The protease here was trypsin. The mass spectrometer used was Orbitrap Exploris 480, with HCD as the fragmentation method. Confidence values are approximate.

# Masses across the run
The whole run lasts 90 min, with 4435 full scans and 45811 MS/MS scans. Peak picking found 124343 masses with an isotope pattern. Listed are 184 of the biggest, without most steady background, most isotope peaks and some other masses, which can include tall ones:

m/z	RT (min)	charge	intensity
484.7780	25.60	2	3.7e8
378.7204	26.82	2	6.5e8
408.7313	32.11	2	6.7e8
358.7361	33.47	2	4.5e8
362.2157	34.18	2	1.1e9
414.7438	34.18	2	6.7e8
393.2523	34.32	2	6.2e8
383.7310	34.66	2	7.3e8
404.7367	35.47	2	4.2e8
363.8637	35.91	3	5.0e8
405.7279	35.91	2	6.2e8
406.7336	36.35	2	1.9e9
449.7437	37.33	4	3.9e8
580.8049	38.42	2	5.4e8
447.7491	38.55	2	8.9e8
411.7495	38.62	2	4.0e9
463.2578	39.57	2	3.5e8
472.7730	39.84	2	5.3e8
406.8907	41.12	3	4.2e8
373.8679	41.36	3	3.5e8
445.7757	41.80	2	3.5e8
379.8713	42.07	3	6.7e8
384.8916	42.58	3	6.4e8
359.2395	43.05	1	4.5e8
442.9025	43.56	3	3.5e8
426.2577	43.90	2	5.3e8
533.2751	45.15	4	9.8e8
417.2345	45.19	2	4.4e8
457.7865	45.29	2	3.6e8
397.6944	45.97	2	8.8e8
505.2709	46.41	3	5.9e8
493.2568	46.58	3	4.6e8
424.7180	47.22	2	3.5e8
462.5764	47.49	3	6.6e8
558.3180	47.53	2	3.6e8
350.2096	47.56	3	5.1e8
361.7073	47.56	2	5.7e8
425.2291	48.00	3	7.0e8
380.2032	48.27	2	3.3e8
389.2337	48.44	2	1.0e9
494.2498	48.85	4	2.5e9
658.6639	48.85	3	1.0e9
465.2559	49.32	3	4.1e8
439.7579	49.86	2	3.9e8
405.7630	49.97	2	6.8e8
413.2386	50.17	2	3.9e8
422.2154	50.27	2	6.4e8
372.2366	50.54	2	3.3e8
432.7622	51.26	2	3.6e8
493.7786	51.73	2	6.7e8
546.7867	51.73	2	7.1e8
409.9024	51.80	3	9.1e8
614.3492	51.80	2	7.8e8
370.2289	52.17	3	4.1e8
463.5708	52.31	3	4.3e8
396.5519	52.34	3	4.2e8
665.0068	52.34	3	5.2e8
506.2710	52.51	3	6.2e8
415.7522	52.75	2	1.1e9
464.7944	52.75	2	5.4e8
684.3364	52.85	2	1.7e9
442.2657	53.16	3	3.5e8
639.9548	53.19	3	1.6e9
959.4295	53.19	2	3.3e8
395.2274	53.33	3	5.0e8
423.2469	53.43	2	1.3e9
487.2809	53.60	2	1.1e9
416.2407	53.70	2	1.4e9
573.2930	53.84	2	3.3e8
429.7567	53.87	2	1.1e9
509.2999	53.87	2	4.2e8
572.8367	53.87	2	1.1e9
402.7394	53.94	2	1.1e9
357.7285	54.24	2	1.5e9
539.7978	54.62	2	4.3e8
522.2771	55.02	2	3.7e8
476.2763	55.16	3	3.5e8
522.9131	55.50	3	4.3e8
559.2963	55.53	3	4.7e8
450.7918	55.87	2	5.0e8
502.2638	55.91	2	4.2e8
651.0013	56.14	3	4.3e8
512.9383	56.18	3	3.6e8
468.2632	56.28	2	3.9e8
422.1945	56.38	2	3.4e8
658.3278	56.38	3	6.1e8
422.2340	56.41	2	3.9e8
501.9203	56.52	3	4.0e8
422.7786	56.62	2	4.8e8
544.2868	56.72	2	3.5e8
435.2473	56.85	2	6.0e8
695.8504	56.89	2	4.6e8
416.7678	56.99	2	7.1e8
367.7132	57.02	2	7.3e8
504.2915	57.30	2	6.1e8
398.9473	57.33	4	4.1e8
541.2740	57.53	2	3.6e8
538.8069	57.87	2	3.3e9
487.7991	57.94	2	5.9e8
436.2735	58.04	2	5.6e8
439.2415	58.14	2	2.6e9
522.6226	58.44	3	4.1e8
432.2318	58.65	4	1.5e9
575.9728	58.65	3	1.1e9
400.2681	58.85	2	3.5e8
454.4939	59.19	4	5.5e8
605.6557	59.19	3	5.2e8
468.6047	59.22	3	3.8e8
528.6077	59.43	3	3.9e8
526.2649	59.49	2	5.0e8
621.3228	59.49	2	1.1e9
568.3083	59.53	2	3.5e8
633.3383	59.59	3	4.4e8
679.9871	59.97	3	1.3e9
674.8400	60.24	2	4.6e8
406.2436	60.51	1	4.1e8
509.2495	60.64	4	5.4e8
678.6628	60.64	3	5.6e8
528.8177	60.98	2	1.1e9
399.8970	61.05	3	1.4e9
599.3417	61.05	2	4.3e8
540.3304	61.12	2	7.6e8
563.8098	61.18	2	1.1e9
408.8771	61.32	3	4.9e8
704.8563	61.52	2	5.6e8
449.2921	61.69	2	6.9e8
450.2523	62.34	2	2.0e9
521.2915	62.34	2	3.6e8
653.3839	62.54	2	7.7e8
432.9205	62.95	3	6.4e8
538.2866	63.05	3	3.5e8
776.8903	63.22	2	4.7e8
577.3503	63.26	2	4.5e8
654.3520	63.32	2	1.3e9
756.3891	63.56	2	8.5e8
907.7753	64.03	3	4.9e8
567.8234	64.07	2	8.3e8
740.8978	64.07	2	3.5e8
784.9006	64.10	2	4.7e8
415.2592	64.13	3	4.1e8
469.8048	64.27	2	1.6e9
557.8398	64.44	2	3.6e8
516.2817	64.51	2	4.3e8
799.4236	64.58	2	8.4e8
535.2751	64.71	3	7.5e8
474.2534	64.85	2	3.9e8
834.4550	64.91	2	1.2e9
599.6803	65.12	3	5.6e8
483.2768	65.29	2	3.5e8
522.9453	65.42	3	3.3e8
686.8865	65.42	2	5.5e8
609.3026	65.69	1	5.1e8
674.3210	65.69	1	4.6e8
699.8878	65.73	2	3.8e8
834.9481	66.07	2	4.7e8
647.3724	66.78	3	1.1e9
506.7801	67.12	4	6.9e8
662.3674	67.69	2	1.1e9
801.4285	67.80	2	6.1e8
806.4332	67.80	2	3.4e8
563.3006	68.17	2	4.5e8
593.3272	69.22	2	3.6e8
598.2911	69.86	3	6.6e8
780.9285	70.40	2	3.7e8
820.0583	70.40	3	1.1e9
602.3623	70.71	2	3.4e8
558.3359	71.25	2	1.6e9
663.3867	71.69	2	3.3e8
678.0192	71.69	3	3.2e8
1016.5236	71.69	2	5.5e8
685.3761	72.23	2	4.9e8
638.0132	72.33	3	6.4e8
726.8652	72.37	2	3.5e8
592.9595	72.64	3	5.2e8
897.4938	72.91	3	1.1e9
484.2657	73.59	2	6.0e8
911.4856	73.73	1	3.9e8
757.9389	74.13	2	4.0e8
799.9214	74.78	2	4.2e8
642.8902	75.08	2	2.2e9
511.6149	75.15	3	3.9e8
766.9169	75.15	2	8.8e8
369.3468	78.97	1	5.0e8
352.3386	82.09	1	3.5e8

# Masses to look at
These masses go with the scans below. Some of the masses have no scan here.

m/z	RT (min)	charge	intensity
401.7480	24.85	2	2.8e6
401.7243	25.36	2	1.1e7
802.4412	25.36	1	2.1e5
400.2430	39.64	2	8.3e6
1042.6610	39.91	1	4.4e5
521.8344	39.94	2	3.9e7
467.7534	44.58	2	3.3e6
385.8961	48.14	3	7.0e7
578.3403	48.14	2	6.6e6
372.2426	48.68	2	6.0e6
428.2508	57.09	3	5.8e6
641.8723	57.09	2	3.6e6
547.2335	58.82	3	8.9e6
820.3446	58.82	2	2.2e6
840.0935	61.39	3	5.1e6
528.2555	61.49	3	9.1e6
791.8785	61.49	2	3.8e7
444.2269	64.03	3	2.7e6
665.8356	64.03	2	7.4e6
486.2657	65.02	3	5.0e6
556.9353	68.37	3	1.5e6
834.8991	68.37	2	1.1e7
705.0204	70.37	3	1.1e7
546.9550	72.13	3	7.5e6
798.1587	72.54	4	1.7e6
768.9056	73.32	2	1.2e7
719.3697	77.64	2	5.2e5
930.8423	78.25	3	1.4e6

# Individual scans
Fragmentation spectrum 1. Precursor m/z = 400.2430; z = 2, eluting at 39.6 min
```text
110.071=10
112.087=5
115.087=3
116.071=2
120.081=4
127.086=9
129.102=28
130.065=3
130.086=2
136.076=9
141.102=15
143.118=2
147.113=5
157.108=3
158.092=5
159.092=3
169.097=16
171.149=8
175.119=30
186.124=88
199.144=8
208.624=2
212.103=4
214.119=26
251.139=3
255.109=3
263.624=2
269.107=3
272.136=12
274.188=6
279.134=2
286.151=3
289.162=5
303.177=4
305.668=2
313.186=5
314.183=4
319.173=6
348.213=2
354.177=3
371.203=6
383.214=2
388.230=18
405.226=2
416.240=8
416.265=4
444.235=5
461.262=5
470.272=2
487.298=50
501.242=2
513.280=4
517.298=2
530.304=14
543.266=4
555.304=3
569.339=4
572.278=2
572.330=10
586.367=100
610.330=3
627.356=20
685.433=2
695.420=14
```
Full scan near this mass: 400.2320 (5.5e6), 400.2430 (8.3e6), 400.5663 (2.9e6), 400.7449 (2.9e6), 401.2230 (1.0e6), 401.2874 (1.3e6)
Interpreted peaks: imm(R-NH3) at 112.087 | y1-H2O at 157.108 | y1-NH3 at 158.092 | int VV-CO at 171.149 | y1 at 175.119 | a2 at 186.124 | int VV at 199.144 | b2 at 214.119 | y2-NH3 at 272.136 | y2 at 289.162 | b3 at 313.186 | y3-NH3 at 371.203 | y3 at 388.230 | y4-NH3 at 470.272 | y4 at 487.298 | y5-NH3 at 569.339 | y5 at 586.367 | y6 at 685.433
Ranked matches:
#1 NVVVVNR, 0.99
Probable second peptide in the scan: RTWKPNLQR/3 at m/z 400.23, with y2 at 303.177 | b3 at 444.235 | y4 at 530.304 | b4 at 572.330 | y5 at 627.356

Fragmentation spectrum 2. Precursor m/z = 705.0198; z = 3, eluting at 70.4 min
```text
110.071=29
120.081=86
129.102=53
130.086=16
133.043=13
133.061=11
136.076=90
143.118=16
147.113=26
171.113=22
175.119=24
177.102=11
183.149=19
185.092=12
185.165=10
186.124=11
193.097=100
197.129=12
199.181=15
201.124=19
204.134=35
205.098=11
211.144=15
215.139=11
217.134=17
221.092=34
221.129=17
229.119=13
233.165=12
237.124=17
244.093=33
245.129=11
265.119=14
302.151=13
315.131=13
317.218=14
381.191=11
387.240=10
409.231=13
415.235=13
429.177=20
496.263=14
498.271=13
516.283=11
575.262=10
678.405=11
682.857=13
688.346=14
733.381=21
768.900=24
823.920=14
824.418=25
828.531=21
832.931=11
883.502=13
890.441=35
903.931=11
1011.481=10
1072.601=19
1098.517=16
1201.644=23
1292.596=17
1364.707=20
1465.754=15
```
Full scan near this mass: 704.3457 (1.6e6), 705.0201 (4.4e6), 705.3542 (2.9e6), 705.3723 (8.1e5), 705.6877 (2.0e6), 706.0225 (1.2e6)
Interpreted peaks: y1-H2O at 129.102 | y1-NH3 at 130.086 | imm(Y) at 136.076 | int LG-CO at 143.118 | y1 at 147.113 | int LG at 171.113 | y2-H2O at 186.124 | a2 at 193.097 | int ID-CO at 201.124 | y2 at 204.134 | b2 at 221.092 | int ID at 229.119 | int TY-CO at 237.124 | int DQ at 244.093 | int TY at 265.119 | int DQA at 315.131 | y3 at 317.218 | y11²⁺ at 682.857 | y12²⁺ at 733.381 | y13²⁺ at 768.900 | y14-H2O²⁺ at 823.920 | y14-NH3²⁺ at 824.418 | y7 at 828.531 | y14²⁺ at 832.931 | y15²⁺ at 890.441 | y9 at 1072.601 | y10 at 1201.644 | y11 at 1364.707 | y12 at 1465.754
Ranked matches:
#1 GYIDQATYEEDLRELLGK, 0.99

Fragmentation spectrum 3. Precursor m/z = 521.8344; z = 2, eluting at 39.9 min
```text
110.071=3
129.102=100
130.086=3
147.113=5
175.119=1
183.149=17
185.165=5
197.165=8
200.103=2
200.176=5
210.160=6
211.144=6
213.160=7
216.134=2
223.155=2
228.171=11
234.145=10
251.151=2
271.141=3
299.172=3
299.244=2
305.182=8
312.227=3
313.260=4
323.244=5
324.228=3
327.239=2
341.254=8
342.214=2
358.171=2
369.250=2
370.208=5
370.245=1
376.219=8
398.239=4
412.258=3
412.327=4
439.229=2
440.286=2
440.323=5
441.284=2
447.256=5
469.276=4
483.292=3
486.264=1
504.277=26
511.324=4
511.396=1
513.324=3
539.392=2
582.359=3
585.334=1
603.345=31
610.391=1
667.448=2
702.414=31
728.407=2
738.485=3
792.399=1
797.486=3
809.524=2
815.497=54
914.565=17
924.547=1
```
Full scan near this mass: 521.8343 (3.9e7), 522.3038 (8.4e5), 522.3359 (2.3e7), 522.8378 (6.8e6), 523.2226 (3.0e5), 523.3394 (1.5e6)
Interpreted peaks: y1-H2O at 129.102 | y1-NH3 at 130.086 | y1 at 147.113 | int VI-CO at 185.165 | int GAA at 200.103 | a2 at 200.176 | b2-H2O at 210.160 | b2-NH3 at 211.144 | int VI at 213.160 | y2-H2O at 216.134 | b2 at 228.171 | y2 at 234.145 | int GAAA at 271.141 | int VGAA at 299.172 | y3 at 305.182 | int VIV at 312.227 | a3 at 313.260 | b3-H2O at 323.244 | b3-NH3 at 324.228 | b3 at 341.254 | int IVVG at 369.250 | y4 at 376.219 | a4 at 412.327 | b4 at 440.323 | y5 at 447.256 | y6-H2O at 486.264 | y6 at 504.277 | a5 at 511.396 | precursor-NH3²⁺ at 513.324 | b5 at 539.392 | y7-H2O at 585.334 | y7 at 603.345 | b7 at 667.448 | y8 at 702.414 | b8 at 738.485 | y9-H2O at 797.486 | b9 at 809.524 | y9 at 815.497 | y10 at 914.565
Ranked matches:
#1 KVIVVGAAASK, 0.99

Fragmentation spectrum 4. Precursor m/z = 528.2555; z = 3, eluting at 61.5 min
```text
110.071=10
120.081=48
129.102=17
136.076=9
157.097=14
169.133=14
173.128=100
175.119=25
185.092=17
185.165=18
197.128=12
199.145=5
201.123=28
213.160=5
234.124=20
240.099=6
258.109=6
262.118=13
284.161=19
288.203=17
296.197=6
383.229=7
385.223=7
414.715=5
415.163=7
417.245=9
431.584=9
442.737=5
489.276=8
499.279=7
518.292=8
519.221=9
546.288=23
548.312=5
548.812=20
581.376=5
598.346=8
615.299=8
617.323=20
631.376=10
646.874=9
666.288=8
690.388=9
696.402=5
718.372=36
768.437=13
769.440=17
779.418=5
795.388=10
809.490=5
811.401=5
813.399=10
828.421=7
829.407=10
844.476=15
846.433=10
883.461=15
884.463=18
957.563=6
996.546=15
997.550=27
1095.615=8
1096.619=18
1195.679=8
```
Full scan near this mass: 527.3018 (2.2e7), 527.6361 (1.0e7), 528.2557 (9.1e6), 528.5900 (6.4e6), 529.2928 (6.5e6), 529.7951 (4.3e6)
Interpreted peaks: imm(F) at 120.081 | y1 at 175.119 | a2 at 234.124 | b2 at 262.118 | y2 at 288.203 | y7-H2O²⁺ at 414.715 | y3 at 417.245 | b4 at 519.221 | y4 at 546.288 | y5 at 617.323 | b5 at 666.288 | y6 at 718.372 | y7-H2O at 828.421 | y7-NH3 at 829.407 | y7 at 846.433
Ranked matches:
#1 NFEQFAQTAEEIR, 0.99

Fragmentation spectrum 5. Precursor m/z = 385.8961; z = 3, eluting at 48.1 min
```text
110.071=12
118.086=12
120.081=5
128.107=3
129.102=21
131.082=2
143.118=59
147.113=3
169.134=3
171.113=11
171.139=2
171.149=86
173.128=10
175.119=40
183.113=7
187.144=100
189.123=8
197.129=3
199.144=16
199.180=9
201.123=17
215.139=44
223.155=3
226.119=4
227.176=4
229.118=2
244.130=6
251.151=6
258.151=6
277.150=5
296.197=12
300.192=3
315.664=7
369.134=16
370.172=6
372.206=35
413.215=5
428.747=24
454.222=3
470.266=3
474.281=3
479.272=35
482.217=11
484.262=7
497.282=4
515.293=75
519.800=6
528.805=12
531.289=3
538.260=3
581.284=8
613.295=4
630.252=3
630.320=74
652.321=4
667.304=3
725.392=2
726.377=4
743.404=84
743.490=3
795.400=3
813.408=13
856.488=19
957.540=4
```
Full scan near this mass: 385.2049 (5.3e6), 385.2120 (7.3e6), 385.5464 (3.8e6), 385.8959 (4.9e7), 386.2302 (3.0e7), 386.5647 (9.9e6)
Interpreted peaks: a2 at 171.149 | int VT-CO at 173.128 | y1 at 175.119 | int VT-H2O at 183.113 | int TL-CO at 187.144 | int TL-H2O at 197.129 | b2 at 199.144 | int LL-CO at 199.180 | int VT at 201.123 | int TL at 215.139 | int LL at 227.176 | int LD at 229.118 | int DK at 244.130 | y4²⁺ at 258.151 | b3 at 300.192 | y5²⁺ at 315.664 | y3-NH3 at 370.172 | y6²⁺ at 372.206 | y7²⁺ at 428.747 | y8-H2O²⁺ at 470.266 | y8²⁺ at 479.272 | y4-H2O at 497.282 | y4 at 515.293 | y9-H2O²⁺ at 519.800 | y9²⁺ at 528.805 | y5-NH3 at 613.295 | y5 at 630.320 | y6-H2O at 725.392 | y6-NH3 at 726.377 | y6 at 743.404 | y7 at 856.488 | y8 at 957.540
Ranked matches:
#1 VVTLLDKPDR, 0.99

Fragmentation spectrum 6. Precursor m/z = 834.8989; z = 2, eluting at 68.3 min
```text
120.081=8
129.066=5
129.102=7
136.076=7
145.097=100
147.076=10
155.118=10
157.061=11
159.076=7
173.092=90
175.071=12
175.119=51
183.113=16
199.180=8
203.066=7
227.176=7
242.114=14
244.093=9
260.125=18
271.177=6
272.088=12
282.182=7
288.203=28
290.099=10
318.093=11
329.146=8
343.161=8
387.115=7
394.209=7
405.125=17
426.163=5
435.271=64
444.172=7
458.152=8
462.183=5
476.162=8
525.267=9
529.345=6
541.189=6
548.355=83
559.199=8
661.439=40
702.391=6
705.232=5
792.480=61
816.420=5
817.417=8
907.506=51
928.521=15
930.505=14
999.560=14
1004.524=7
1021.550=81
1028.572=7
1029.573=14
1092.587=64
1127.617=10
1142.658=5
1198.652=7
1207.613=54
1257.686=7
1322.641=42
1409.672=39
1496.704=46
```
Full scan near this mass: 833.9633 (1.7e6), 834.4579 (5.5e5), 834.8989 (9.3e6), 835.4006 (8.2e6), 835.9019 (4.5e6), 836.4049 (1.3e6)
Interpreted peaks: imm(F) at 120.081 | a2 at 145.097 | int SS-CO at 147.076 | int SS-H2O at 157.061 | int AS at 159.076 | b2 at 173.092 | int SS at 175.071 | y1 at 175.119 | int IL-CO at 199.180 | int SD at 203.066 | int IL at 227.176 | b3-H2O at 242.114 | b3 at 260.125 | y2-NH3 at 271.177 | int SSD-H2O at 272.088 | y2 at 288.203 | int SSD at 290.099 | int SDD at 318.093 | b4-H2O at 329.146 | int SSDD at 405.125 | y3 at 435.271 | b5-H2O at 444.172 | b5 at 462.183 | y4 at 548.355 | b6-H2O at 559.199 | y5 at 661.439 | y6 at 792.480 | y7 at 907.506 | y8-NH3 at 1004.524 | y8 at 1021.550 | y9 at 1092.587 | y10 at 1207.613 | y11 at 1322.641 | y12 at 1409.672 | y13 at 1496.704
Ranked matches:
#1 TASSDDANDMILFIR, 0.99

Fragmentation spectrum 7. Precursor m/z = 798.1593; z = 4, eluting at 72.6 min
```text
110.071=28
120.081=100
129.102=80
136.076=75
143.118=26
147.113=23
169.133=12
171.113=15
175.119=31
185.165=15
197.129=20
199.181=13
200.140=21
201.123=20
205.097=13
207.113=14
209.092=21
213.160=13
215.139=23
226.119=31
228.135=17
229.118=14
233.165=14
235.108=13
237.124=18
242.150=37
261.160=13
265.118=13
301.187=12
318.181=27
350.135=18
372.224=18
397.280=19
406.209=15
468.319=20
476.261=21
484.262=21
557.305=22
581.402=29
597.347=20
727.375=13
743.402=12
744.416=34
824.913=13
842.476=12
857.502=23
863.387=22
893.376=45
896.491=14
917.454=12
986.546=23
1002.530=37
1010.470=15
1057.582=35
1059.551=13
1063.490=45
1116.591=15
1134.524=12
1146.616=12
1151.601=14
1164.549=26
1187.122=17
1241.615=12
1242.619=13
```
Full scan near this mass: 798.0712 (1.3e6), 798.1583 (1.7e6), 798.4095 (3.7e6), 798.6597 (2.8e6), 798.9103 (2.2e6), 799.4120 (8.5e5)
Interpreted peaks: imm(H) at 110.071 | imm(F) at 120.081 | imm(Y) at 136.076 | y1 at 175.119 | b2-NH3 at 226.119 | int EGY at 350.135 | b3 at 406.209 | y4 at 484.262 | y5 at 597.347 | y6 at 744.416 | y7 at 857.502 | y8 at 986.546 | y9 at 1057.582 | y18²⁺ at 1059.551 | y20²⁺ at 1151.601 | y21²⁺ at 1187.122
Ranked matches:
#1 NKYTYFAAIAQREGYDQIAELFLHTAR, 0.90
Probable second peptide in the scan: GFIITSIFDNDPQK/2 at m/z 797.91, with y1 at 147.113 | b2 at 205.097 | b3 at 318.181 | y3 at 372.224 | y7 at 863.387 | y10 at 1164.549

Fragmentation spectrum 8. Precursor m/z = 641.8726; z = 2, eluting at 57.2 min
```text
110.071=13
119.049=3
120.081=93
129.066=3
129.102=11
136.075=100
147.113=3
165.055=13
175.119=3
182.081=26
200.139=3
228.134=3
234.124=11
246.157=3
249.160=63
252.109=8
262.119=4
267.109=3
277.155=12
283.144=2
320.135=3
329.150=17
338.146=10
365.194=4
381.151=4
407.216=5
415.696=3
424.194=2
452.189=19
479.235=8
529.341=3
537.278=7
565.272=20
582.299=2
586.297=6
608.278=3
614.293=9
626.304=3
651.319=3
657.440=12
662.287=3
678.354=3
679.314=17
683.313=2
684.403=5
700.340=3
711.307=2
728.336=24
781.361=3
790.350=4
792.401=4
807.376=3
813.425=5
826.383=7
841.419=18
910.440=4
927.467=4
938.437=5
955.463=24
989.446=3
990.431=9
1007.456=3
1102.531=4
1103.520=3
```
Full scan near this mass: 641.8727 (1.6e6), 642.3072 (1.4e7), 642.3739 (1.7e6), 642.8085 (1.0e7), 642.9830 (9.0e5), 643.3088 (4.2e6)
Interpreted peaks: y1 at 175.119 | y2 at 246.157 | y6 at 684.403
Ranked matches:
#1 KEEIVPILDAR, 0.55

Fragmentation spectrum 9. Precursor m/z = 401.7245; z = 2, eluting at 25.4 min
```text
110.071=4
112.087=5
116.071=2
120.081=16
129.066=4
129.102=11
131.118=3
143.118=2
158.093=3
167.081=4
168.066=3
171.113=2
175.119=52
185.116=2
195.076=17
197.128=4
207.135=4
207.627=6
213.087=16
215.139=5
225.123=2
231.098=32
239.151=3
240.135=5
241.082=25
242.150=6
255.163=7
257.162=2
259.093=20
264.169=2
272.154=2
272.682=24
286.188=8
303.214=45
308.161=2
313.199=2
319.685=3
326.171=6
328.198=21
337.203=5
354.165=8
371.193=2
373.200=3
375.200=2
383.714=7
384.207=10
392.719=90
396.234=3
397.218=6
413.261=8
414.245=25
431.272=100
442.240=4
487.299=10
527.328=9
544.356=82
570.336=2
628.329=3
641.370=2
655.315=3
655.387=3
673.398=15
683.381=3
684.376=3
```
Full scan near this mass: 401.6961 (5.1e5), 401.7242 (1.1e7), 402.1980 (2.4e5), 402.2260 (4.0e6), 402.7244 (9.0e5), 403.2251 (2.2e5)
Interpreted peaks: imm(R-NH3) at 112.087 | int AG at 129.066 | y1-H2O at 129.102 | y4-NH3²⁺ at 207.627 | a2 at 231.098 | b2-H2O at 241.082 | int IAG at 242.150 | b2 at 259.093 | y5-NH3²⁺ at 264.169 | y5²⁺ at 272.682 | y2-NH3 at 286.188 | y2 at 303.214 | y6-H2O²⁺ at 328.198 | y6²⁺ at 337.203 | b3-H2O at 354.165 | int EIAG at 371.193 | precursor-H2O²⁺ at 392.719 | y4-H2O at 413.261 | y4-NH3 at 414.245 | y4 at 431.272 | y5-NH3 at 527.328 | y5 at 544.356 | y6-H2O at 655.387 | y6 at 673.398
Ranked matches:
#1 EEIAGRK, 0.95

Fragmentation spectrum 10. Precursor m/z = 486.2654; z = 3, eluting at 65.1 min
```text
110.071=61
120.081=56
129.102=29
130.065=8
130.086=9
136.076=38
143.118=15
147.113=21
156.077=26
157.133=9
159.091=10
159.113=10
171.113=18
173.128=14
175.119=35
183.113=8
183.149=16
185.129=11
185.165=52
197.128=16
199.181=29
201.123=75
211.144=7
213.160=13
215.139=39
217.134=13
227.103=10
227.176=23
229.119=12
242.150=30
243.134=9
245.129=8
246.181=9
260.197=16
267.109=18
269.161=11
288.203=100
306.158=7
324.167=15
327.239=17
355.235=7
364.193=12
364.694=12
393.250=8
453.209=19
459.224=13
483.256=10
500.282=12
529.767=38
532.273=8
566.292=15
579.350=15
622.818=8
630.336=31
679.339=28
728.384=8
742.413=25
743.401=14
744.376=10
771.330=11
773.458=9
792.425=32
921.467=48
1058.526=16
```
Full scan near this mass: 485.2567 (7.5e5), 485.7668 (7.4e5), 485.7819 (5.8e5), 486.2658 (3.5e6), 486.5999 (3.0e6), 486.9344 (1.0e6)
Interpreted peaks: imm(H) at 110.071 | imm(F) at 120.081 | y1 at 175.119 | a2 at 185.165 | b2 at 213.160 | y2 at 288.203 | int SVH-H2O at 306.158 | int SVH at 324.167 | int SVHE at 453.209 | y8²⁺ at 529.767 | y4 at 532.273 | y10²⁺ at 622.818 | y5 at 679.339 | y6 at 792.425 | y7 at 921.467 | y8 at 1058.526
Ranked matches:
#1 VLSVHEIFEDIR, 0.99

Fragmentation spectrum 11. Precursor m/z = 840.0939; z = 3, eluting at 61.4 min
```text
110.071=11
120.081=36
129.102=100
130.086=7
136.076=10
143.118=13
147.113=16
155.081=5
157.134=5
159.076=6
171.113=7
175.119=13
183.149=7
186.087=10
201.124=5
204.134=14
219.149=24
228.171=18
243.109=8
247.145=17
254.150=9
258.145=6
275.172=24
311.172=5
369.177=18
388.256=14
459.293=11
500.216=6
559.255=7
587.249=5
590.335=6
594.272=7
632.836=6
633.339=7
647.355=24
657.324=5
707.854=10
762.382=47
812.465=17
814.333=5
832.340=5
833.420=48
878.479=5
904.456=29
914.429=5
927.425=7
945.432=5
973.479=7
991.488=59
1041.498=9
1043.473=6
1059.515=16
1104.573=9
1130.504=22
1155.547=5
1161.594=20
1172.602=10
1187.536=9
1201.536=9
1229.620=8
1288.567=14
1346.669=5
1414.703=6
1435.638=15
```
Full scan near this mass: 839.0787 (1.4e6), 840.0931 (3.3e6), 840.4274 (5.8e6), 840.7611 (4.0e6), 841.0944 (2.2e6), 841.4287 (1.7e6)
Interpreted peaks: y1-H2O at 129.102 | y1-NH3 at 130.086 | int LG-CO at 143.118 | y1 at 147.113 | int PG at 155.081 | int TG at 159.076 | int LG at 171.113 | int GQ at 186.087 | int SL at 201.124 | y2 at 204.134 | b2 at 228.171 | int GQG at 243.109 | int VPG at 254.150 | y3-NH3 at 258.145 | y3 at 275.172 | int PGVD at 369.177 | y4 at 388.256 | y5 at 459.293 | int PGVDM at 500.216 | int PGVDMS at 587.249 | y6 at 590.335 | y7 at 647.355 | b15²⁺ at 707.854 | y8 at 762.382 | y9 at 833.420 | y10 at 904.456 | y11-H2O at 973.479 | y11 at 991.488 | b11-H2O at 1041.498 | b11 at 1059.515 | y12 at 1104.573 | y13 at 1161.594 | b12 at 1172.602 | b13 at 1229.620 | y15 at 1346.669 | b15 at 1414.703
Ranked matches:
#1 KVPGVDMSTGSLGQGLSAAN[+0.9840]GMALAGK, 0.99

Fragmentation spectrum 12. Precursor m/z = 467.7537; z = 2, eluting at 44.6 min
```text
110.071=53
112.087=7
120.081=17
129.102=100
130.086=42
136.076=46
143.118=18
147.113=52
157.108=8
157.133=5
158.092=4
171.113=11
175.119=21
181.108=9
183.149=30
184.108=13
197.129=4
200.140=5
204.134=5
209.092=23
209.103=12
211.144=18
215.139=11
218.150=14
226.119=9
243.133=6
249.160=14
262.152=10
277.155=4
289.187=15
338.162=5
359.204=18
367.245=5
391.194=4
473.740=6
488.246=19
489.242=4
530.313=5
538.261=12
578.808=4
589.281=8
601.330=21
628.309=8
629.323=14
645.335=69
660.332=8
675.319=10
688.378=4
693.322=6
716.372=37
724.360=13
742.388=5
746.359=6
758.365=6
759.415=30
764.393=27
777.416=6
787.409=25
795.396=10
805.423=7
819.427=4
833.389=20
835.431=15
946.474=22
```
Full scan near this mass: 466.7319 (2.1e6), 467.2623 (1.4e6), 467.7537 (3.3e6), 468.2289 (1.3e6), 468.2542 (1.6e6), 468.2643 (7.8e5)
Interpreted peaks: imm(R-NH3) at 112.087 | imm(Y) at 136.076 | a2 at 143.118 | y1-H2O at 157.108 | y1-NH3 at 158.092 | b2 at 171.113 | y1 at 175.119 | y2 at 262.152 | y3 at 359.204 | y4 at 488.246 | y5 at 601.330 | y6 at 764.393 | y7 at 835.431
Ranked matches:
#1 VAYIEPSR, 0.99
Probable second peptide in the scan: NKPILSAHFESR/3 at m/z 466.92, with y3 at 391.194 | y4 at 538.261 | y5 at 675.319 | y6 at 746.359 | y7 at 833.389 | y8 at 946.474

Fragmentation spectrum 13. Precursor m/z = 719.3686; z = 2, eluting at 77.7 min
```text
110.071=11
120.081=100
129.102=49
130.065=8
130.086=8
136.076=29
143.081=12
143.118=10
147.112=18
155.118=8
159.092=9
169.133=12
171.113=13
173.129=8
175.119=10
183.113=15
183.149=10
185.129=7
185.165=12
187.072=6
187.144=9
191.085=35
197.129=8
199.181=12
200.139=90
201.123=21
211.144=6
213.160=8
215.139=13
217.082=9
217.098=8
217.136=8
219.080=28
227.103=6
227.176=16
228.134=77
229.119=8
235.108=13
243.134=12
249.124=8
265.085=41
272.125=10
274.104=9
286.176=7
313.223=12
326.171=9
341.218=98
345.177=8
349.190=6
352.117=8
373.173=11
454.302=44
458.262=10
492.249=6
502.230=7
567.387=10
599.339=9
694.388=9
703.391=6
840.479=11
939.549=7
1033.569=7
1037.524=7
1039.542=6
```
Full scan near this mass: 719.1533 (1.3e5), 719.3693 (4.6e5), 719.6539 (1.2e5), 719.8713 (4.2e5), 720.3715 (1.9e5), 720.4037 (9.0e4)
Interpreted peaks: imm(F) at 120.081 | int IT-CO at 187.144 | int SM-CO at 191.085 | int IT-H2O at 197.129 | int IL-CO at 199.181 | a2 at 200.139 | int IT at 215.139 | int TD at 217.082 | int FS-H2O at 217.098 | int SM at 219.080 | int IL at 227.176 | b2 at 228.134 | int FS at 235.108 | y2 at 265.085 | int DGV at 272.125 | int TDG at 274.104 | a3 at 313.223 | b3 at 341.218 | y3 at 352.117 | int TDGV at 373.173 | b4 at 454.302 | b5 at 567.387 | b8 at 840.479 | b9 at 939.549
Ranked matches:
#1 NILIITDGVFSMD, 0.99

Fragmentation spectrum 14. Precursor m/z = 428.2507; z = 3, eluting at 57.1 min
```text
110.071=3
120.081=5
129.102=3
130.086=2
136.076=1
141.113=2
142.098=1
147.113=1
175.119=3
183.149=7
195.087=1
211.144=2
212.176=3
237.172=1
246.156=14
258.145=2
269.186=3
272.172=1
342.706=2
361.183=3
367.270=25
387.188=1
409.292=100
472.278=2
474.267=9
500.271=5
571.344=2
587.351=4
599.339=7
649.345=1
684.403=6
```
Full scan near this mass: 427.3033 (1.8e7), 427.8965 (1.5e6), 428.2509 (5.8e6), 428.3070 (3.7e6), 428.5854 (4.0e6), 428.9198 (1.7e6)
Interpreted peaks: y1 at 175.119 | y2 at 246.156 | b2 at 258.145 | y6²⁺ at 342.706 | y3 at 361.183 | b3 at 387.188 | a4 at 472.278 | y4 at 474.267 | b4 at 500.271 | a5 at 571.344 | y5 at 587.351 | b5 at 599.339 | y6 at 684.403
Ranked matches:
#1 KEEIVPILDAR, 0.99

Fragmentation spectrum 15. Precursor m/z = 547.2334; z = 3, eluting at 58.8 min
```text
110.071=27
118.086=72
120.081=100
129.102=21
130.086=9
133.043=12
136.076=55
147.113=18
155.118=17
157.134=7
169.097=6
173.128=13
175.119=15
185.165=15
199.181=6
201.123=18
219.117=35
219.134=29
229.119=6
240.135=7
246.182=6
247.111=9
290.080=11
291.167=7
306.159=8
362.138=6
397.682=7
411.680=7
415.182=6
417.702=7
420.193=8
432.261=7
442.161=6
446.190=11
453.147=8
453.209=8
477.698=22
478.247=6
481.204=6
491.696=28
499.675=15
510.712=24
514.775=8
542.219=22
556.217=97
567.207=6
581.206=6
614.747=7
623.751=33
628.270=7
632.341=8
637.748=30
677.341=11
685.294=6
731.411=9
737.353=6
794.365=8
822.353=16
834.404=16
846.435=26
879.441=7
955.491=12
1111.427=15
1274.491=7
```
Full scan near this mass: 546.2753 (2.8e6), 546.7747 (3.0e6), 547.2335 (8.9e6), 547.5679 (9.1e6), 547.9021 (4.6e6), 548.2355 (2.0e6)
Interpreted peaks: imm(H) at 110.071 | y1 at 118.086 | imm(F) at 120.081 | imm(C(cam)) at 133.043 | imm(Y) at 136.076 | a2 at 201.123 | y2 at 219.134 | b2 at 229.119 | int C[+57.0215]E at 290.080 | b7²⁺ at 411.680 | int C[+57.0215]EY at 453.147 | a4 at 453.209 | b4 at 481.204 | b8²⁺ at 491.696 | b9²⁺ at 556.217 | b5 at 628.270 | b10²⁺ at 637.748 | b6 at 685.294 | b7 at 822.353 | b9 at 1111.427 | b10 at 1274.491
Ranked matches:
#1 IDDHFGHC[+57.0215]EYFTV, 0.99

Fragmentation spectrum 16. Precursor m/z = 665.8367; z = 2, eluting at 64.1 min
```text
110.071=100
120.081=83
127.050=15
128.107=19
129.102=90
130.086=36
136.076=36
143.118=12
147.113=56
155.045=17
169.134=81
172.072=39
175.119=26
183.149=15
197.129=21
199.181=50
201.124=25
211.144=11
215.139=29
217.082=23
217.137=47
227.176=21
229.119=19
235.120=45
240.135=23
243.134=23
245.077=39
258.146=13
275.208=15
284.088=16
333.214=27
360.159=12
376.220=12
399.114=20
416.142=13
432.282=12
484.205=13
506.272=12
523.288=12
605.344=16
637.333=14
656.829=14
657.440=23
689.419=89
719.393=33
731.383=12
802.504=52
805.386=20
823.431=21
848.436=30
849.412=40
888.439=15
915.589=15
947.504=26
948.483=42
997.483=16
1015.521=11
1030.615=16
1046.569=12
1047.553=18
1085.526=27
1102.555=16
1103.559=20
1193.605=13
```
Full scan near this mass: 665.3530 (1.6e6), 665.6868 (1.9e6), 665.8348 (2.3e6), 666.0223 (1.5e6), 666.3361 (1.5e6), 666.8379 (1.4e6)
Interpreted peaks: imm(H) at 110.071 | imm(F) at 120.081 | y1-H2O at 129.102 | y1-NH3 at 130.086 | y1 at 147.113 | b2 at 235.120 | precursor-H2O²⁺ at 656.829 | b8-H2O at 888.439 | y8 at 997.483 | y10 at 1193.605
Ranked matches:
#1 HPVIDVMNFMK, 0.90
Probable second peptide in the scan: LMDFSVNFQTK/2 at m/z 665.33, with b3 at 360.159 | y3 at 376.220 | y4 at 523.288 | y5 at 637.333 | y7 at 823.431 | y9 at 1085.526

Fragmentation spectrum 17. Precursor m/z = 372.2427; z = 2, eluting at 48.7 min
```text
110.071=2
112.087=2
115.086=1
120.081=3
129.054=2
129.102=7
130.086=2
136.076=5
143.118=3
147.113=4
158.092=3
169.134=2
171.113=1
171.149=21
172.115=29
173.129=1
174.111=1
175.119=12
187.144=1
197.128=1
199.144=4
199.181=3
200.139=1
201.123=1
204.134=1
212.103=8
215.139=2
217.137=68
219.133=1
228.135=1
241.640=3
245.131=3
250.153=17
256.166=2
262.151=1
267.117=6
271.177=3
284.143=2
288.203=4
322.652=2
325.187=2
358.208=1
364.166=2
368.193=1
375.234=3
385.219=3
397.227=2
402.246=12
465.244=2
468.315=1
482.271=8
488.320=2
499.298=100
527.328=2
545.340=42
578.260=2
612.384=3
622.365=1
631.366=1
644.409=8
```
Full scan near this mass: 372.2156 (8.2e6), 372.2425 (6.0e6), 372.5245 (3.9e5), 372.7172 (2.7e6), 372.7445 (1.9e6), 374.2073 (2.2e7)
Interpreted peaks: imm(R-NH3) at 112.087 | y1-NH3 at 158.092 | a2 at 171.149 | y1 at 175.119 | b2 at 199.144 | b3 at 256.166 | y2 at 262.151 | y3-NH3 at 358.208 | y3 at 375.234 | y4 at 488.320 | y5-H2O at 527.328 | y5 at 545.340 | y6 at 644.409
Ranked matches:
#1 VVGLISR, 0.99

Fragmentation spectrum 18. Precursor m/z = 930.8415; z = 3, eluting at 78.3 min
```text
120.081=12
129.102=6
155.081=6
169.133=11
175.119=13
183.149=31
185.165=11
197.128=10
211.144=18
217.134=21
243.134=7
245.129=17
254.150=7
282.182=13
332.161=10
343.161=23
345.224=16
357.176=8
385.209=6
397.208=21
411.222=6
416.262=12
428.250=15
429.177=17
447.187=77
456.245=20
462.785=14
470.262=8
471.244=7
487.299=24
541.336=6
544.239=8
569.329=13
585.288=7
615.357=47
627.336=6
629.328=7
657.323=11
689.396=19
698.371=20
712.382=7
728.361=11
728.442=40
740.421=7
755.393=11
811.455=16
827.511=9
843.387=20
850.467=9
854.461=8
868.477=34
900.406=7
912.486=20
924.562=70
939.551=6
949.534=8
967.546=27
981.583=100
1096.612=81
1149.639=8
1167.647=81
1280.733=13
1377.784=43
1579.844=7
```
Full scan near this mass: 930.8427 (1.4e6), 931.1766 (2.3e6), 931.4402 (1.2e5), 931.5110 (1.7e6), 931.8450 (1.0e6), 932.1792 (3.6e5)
Interpreted peaks: imm(F) at 120.081 | int GP at 155.081 | int VP-CO at 169.133 | y1 at 175.119 | int PI-CO at 183.149 | int VP at 197.128 | int PI at 211.144 | int PF-CO at 217.134 | int LE at 243.134 | int PF at 245.129 | int GVP at 254.150 | int PIA at 282.182 | int PFS at 332.161 | b4 at 343.161 | y3 at 345.224 | int IADG at 357.176 | int GVDI at 385.209 | int DPIA at 397.208 | y4 at 416.262 | a5 at 428.250 | int PFSD at 447.187 | b5 at 456.245 | y9²⁺ at 462.785 | int DILE at 471.244 | y5 at 487.299 | a6 at 541.336 | int PFSDP at 544.239 | b6 at 569.329 | y6 at 615.357 | int PFSDPI at 657.323 | y14²⁺ at 689.396 | b7 at 698.371 | y7 at 728.442 | b8 at 811.455 | y8 at 827.511 | b9-H2O at 850.467 | b9 at 868.477 | y18²⁺ at 912.486 | y9 at 924.562 | a10 at 939.551 | b10-H2O at 949.534 | b10 at 967.546 | y10 at 981.583 | y11 at 1096.612 | y12-H2O at 1149.639 | y12 at 1167.647 | y13 at 1280.733 | y14 at 1377.784 | y16 at 1579.844
Ranked matches:
#1 AGVDILELGVPFSDPIADGPVIQAAGLR, 0.99

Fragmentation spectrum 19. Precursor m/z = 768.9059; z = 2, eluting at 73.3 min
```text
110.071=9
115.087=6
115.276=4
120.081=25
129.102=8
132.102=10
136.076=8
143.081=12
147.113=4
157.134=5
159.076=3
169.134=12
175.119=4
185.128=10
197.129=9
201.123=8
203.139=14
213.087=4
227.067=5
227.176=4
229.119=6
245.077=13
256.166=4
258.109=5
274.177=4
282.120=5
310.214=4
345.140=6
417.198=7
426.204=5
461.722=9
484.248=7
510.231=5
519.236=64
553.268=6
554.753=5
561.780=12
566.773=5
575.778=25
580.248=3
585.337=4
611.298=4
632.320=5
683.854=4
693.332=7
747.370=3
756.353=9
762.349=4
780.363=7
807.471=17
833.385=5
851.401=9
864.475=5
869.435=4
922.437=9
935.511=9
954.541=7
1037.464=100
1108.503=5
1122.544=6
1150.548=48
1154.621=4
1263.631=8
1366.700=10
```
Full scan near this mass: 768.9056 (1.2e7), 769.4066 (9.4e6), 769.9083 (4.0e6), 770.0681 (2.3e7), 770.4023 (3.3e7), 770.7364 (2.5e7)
Interpreted peaks: imm(H) at 110.071 | int AA-CO at 115.087 | y1 at 132.102 | int AA at 143.081 | int SA at 159.076 | y2-H2O at 185.128 | int SL at 201.123 | y2 at 203.139 | int IL at 227.176 | int DI at 229.119 | y3-H2O at 256.166 | int AAD at 258.109 | y3 at 274.177 | b3 at 282.120 | int SAAD at 345.140 | b10-H2O²⁺ at 417.198 | b10²⁺ at 426.204 | b11²⁺ at 461.722 | b12-H2O²⁺ at 510.231 | b12²⁺ at 519.236 | b13-H2O²⁺ at 566.773 | b13²⁺ at 575.778 | b7 at 580.248 | b14²⁺ at 632.320 | b8 at 693.332 | b9-H2O at 762.349 | b9 at 780.363 | b10-H2O at 833.385 | b10 at 851.401 | b11 at 922.437 | b12 at 1037.464 | b13 at 1150.548 | b14 at 1263.631
Ranked matches:
#1 SGHPGGSLSAADILAAL, 0.99

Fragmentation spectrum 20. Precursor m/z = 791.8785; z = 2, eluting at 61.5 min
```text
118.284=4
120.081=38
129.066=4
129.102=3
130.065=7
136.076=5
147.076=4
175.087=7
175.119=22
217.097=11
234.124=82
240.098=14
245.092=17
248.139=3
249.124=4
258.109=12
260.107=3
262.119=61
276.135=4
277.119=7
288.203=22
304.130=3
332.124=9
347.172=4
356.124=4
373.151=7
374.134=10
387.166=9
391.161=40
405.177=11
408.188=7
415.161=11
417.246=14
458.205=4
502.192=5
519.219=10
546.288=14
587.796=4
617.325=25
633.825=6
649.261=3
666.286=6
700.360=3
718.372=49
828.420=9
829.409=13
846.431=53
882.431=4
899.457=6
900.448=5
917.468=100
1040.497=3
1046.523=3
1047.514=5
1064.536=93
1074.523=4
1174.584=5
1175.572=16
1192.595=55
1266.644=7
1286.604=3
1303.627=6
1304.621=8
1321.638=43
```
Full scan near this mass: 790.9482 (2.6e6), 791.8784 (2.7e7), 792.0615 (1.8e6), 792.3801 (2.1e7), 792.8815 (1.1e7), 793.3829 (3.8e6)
The same neutral mass as scan 4, in a different charge state and at about the same time. Recurring here: that scan's b5, y1, y2, y3, y4, y5, y6 and y7.
Interpreted peaks: imm(F) at 120.081 | y1 at 175.119 | a2 at 234.124 | int EQ-H2O at 240.098 | b2-NH3 at 245.092 | int QF-CO at 248.139 | int FE-CO at 249.124 | int EQ at 258.109 | b2 at 262.119 | int QF at 276.135 | int FE at 277.119 | y2 at 288.203 | int QFA at 347.172 | b3-H2O at 373.151 | b3-NH3 at 374.134 | int FEQ-H2O at 387.166 | b3 at 391.161 | int FEQ at 405.177 | y3 at 417.246 | b4-NH3 at 502.192 | b4 at 519.219 | y4 at 546.288 | y10-H2O²⁺ at 587.796 | y5 at 617.325 | b5-NH3 at 649.261 | b5 at 666.286 | y6-H2O at 700.360 | y6 at 718.372 | y7-H2O at 828.420 | y7-NH3 at 829.409 | y7 at 846.431 | y8-H2O at 899.457 | y8-NH3 at 900.448 | y8 at 917.468 | y9-H2O at 1046.523 | y9-NH3 at 1047.514 | y9 at 1064.536 | y10-H2O at 1174.584 | y10-NH3 at 1175.572 | y10 at 1192.595 | y11-H2O at 1303.627 | y11-NH3 at 1304.621 | y11 at 1321.638
Ranked matches:
#1 NFEQFAQTAEEIR, 0.99

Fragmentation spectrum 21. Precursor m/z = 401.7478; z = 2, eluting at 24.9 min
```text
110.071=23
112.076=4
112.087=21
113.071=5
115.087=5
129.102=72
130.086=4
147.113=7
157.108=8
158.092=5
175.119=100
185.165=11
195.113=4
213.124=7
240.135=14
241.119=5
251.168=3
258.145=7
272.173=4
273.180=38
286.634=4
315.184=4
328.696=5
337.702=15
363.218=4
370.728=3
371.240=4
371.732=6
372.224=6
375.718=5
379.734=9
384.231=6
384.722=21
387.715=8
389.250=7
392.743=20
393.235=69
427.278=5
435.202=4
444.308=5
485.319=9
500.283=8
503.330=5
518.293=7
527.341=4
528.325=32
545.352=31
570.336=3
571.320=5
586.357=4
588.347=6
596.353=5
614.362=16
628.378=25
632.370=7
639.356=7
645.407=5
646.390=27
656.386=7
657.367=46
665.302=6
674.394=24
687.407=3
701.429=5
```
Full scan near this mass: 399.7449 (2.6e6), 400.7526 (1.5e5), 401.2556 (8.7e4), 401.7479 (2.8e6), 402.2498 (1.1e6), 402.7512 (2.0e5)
Interpreted peaks: imm(R-NH3) at 112.087 | y1-H2O at 157.108 | y1-NH3 at 158.092 | y1 at 175.119 | b3-H2O at 240.135 | b3 at 258.145 | y4²⁺ at 273.180 | int LTR at 371.240 | precursor-H2O²⁺ at 392.743 | precursor-NH3²⁺ at 393.235 | y4-H2O at 527.341 | y4-NH3 at 528.325 | y4 at 545.352 | b6 at 628.378
Ranked matches:
#1 LSGLTRR, 0.45
#2 TISGLRR, 0.15
The evidence is split between these peptides.

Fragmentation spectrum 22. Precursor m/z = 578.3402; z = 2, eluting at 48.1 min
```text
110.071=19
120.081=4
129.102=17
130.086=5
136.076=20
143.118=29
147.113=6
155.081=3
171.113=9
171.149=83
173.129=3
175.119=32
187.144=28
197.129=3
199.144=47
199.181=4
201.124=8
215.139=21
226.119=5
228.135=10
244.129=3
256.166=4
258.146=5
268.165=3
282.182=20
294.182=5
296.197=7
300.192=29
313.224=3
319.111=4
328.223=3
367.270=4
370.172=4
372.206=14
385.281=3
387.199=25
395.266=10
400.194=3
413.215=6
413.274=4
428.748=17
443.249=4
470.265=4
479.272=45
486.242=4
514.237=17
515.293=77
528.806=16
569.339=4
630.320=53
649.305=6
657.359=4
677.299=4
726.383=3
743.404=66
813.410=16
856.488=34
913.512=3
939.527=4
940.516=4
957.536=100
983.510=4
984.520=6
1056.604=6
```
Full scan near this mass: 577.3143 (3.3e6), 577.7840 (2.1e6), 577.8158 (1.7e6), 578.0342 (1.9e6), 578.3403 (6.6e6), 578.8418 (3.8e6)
The same neutral mass as scan 5, at another charge and at about the same time. Recurring here: that scan's y5, y6, y6²⁺, y7, y7²⁺, y8, y8²⁺ and y9²⁺.
Interpreted peaks: a2 at 171.149 | int VT-CO at 173.129 | y1 at 175.119 | int TL-CO at 187.144 | int TL-H2O at 197.129 | b2 at 199.144 | int VT at 201.124 | int TL at 215.139 | int DK at 244.129 | b3-H2O at 282.182 | b3 at 300.192 | int TLL at 328.223 | y3-NH3 at 370.172 | y6²⁺ at 372.206 | a4 at 385.281 | y3 at 387.199 | b4-H2O at 395.266 | b4 at 413.274 | y7²⁺ at 428.748 | int TLLD at 443.249 | y8-H2O²⁺ at 470.265 | y8²⁺ at 479.272 | y4 at 515.293 | y9²⁺ at 528.806 | precursor-H2O²⁺ at 569.339 | y5 at 630.320 | y6-NH3 at 726.383 | y6 at 743.404 | y7 at 856.488 | y8-H2O at 939.527 | y8-NH3 at 940.516 | y8 at 957.536 | y9 at 1056.604
Ranked matches:
#1 VVTLLDKPDR, 0.99

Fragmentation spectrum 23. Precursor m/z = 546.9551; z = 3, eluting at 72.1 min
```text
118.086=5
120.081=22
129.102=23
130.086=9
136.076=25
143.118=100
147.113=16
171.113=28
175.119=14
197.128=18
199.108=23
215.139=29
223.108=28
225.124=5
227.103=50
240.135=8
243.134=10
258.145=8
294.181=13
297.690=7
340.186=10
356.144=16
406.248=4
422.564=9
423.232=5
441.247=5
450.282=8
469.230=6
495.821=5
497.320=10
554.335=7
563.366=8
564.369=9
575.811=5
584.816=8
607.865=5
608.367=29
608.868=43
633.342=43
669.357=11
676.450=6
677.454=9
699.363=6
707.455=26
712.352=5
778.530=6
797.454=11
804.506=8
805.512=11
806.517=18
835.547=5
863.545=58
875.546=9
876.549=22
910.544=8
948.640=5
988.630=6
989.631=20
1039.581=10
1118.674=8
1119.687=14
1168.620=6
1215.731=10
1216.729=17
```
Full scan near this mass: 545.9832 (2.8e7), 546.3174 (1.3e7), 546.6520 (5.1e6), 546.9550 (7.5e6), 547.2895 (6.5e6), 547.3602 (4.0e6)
Interpreted peaks: imm(F) at 120.081 | y1-H2O at 129.102 | y1-NH3 at 130.086 | y1 at 147.113 | a2 at 215.139 | b2-H2O at 225.124 | b2 at 243.134 | y2 at 294.181 | int PEE at 356.144 | y10³⁺ at 422.564 | y3 at 441.247 | int PEEI at 469.230 | y4 at 554.335 | y9-H2O²⁺ at 575.811 | y9²⁺ at 584.816 | y10²⁺ at 633.342 | y5 at 669.357 | int PEEIKD at 712.352 | y6 at 797.454 | y7 at 910.544 | y8 at 1039.581 | y9 at 1168.620
Ranked matches:
#1 ELMPEEIKDIFFK, 0.99
Probable second peptide in the scan: GISYPELAQLIFKR/3 at m/z 545.65, with b2 at 171.113 | y1 at 175.119 | b3 at 258.145 | y3 at 450.282 | y4 at 563.366 | y5 at 676.450 | y6 at 804.506 | y7 at 875.546 | y8 at 988.630

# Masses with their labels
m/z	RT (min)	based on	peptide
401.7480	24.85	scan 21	LSGLTRR (only a guess)
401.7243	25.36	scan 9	EEIAGRK
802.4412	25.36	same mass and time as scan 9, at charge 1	EEIAGRK
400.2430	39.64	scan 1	NVVVVNR
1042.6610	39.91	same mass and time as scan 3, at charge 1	KVIVVGAAASK
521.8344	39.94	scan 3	KVIVVGAAASK
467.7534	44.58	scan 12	VAYIEPSR
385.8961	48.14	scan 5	VVTLLDKPDR
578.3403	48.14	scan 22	VVTLLDKPDR
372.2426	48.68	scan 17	VVGLISR
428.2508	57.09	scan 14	KEEIVPILDAR
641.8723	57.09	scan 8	KEEIVPILDAR (uncertain)
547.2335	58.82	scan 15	IDDHFGHC[+57.0215]EYFTV
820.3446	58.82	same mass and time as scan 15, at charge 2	IDDHFGHC[+57.0215]EYFTV
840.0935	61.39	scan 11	KVPGVDMSTGSLGQGLSAAN[+0.9840]GMALAGK
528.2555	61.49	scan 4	NFEQFAQTAEEIR
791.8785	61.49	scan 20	NFEQFAQTAEEIR
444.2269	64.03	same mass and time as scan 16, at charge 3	HPVIDVMNFMK
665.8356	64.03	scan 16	HPVIDVMNFMK
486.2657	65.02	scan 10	VLSVHEIFEDIR
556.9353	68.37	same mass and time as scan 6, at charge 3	TASSDDANDMILFIR
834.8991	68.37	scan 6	TASSDDANDMILFIR
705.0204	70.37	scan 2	GYIDQATYEEDLRELLGK
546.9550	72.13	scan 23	ELMPEEIKDIFFK
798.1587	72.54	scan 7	NKYTYFAAIAQREGYDQIAELFLHTAR
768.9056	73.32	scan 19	SGHPGGSLSAADILAAL
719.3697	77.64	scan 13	NILIITDGVFSMD
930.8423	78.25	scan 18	AGVDILELGVPFSDPIADGPVIQAAGLR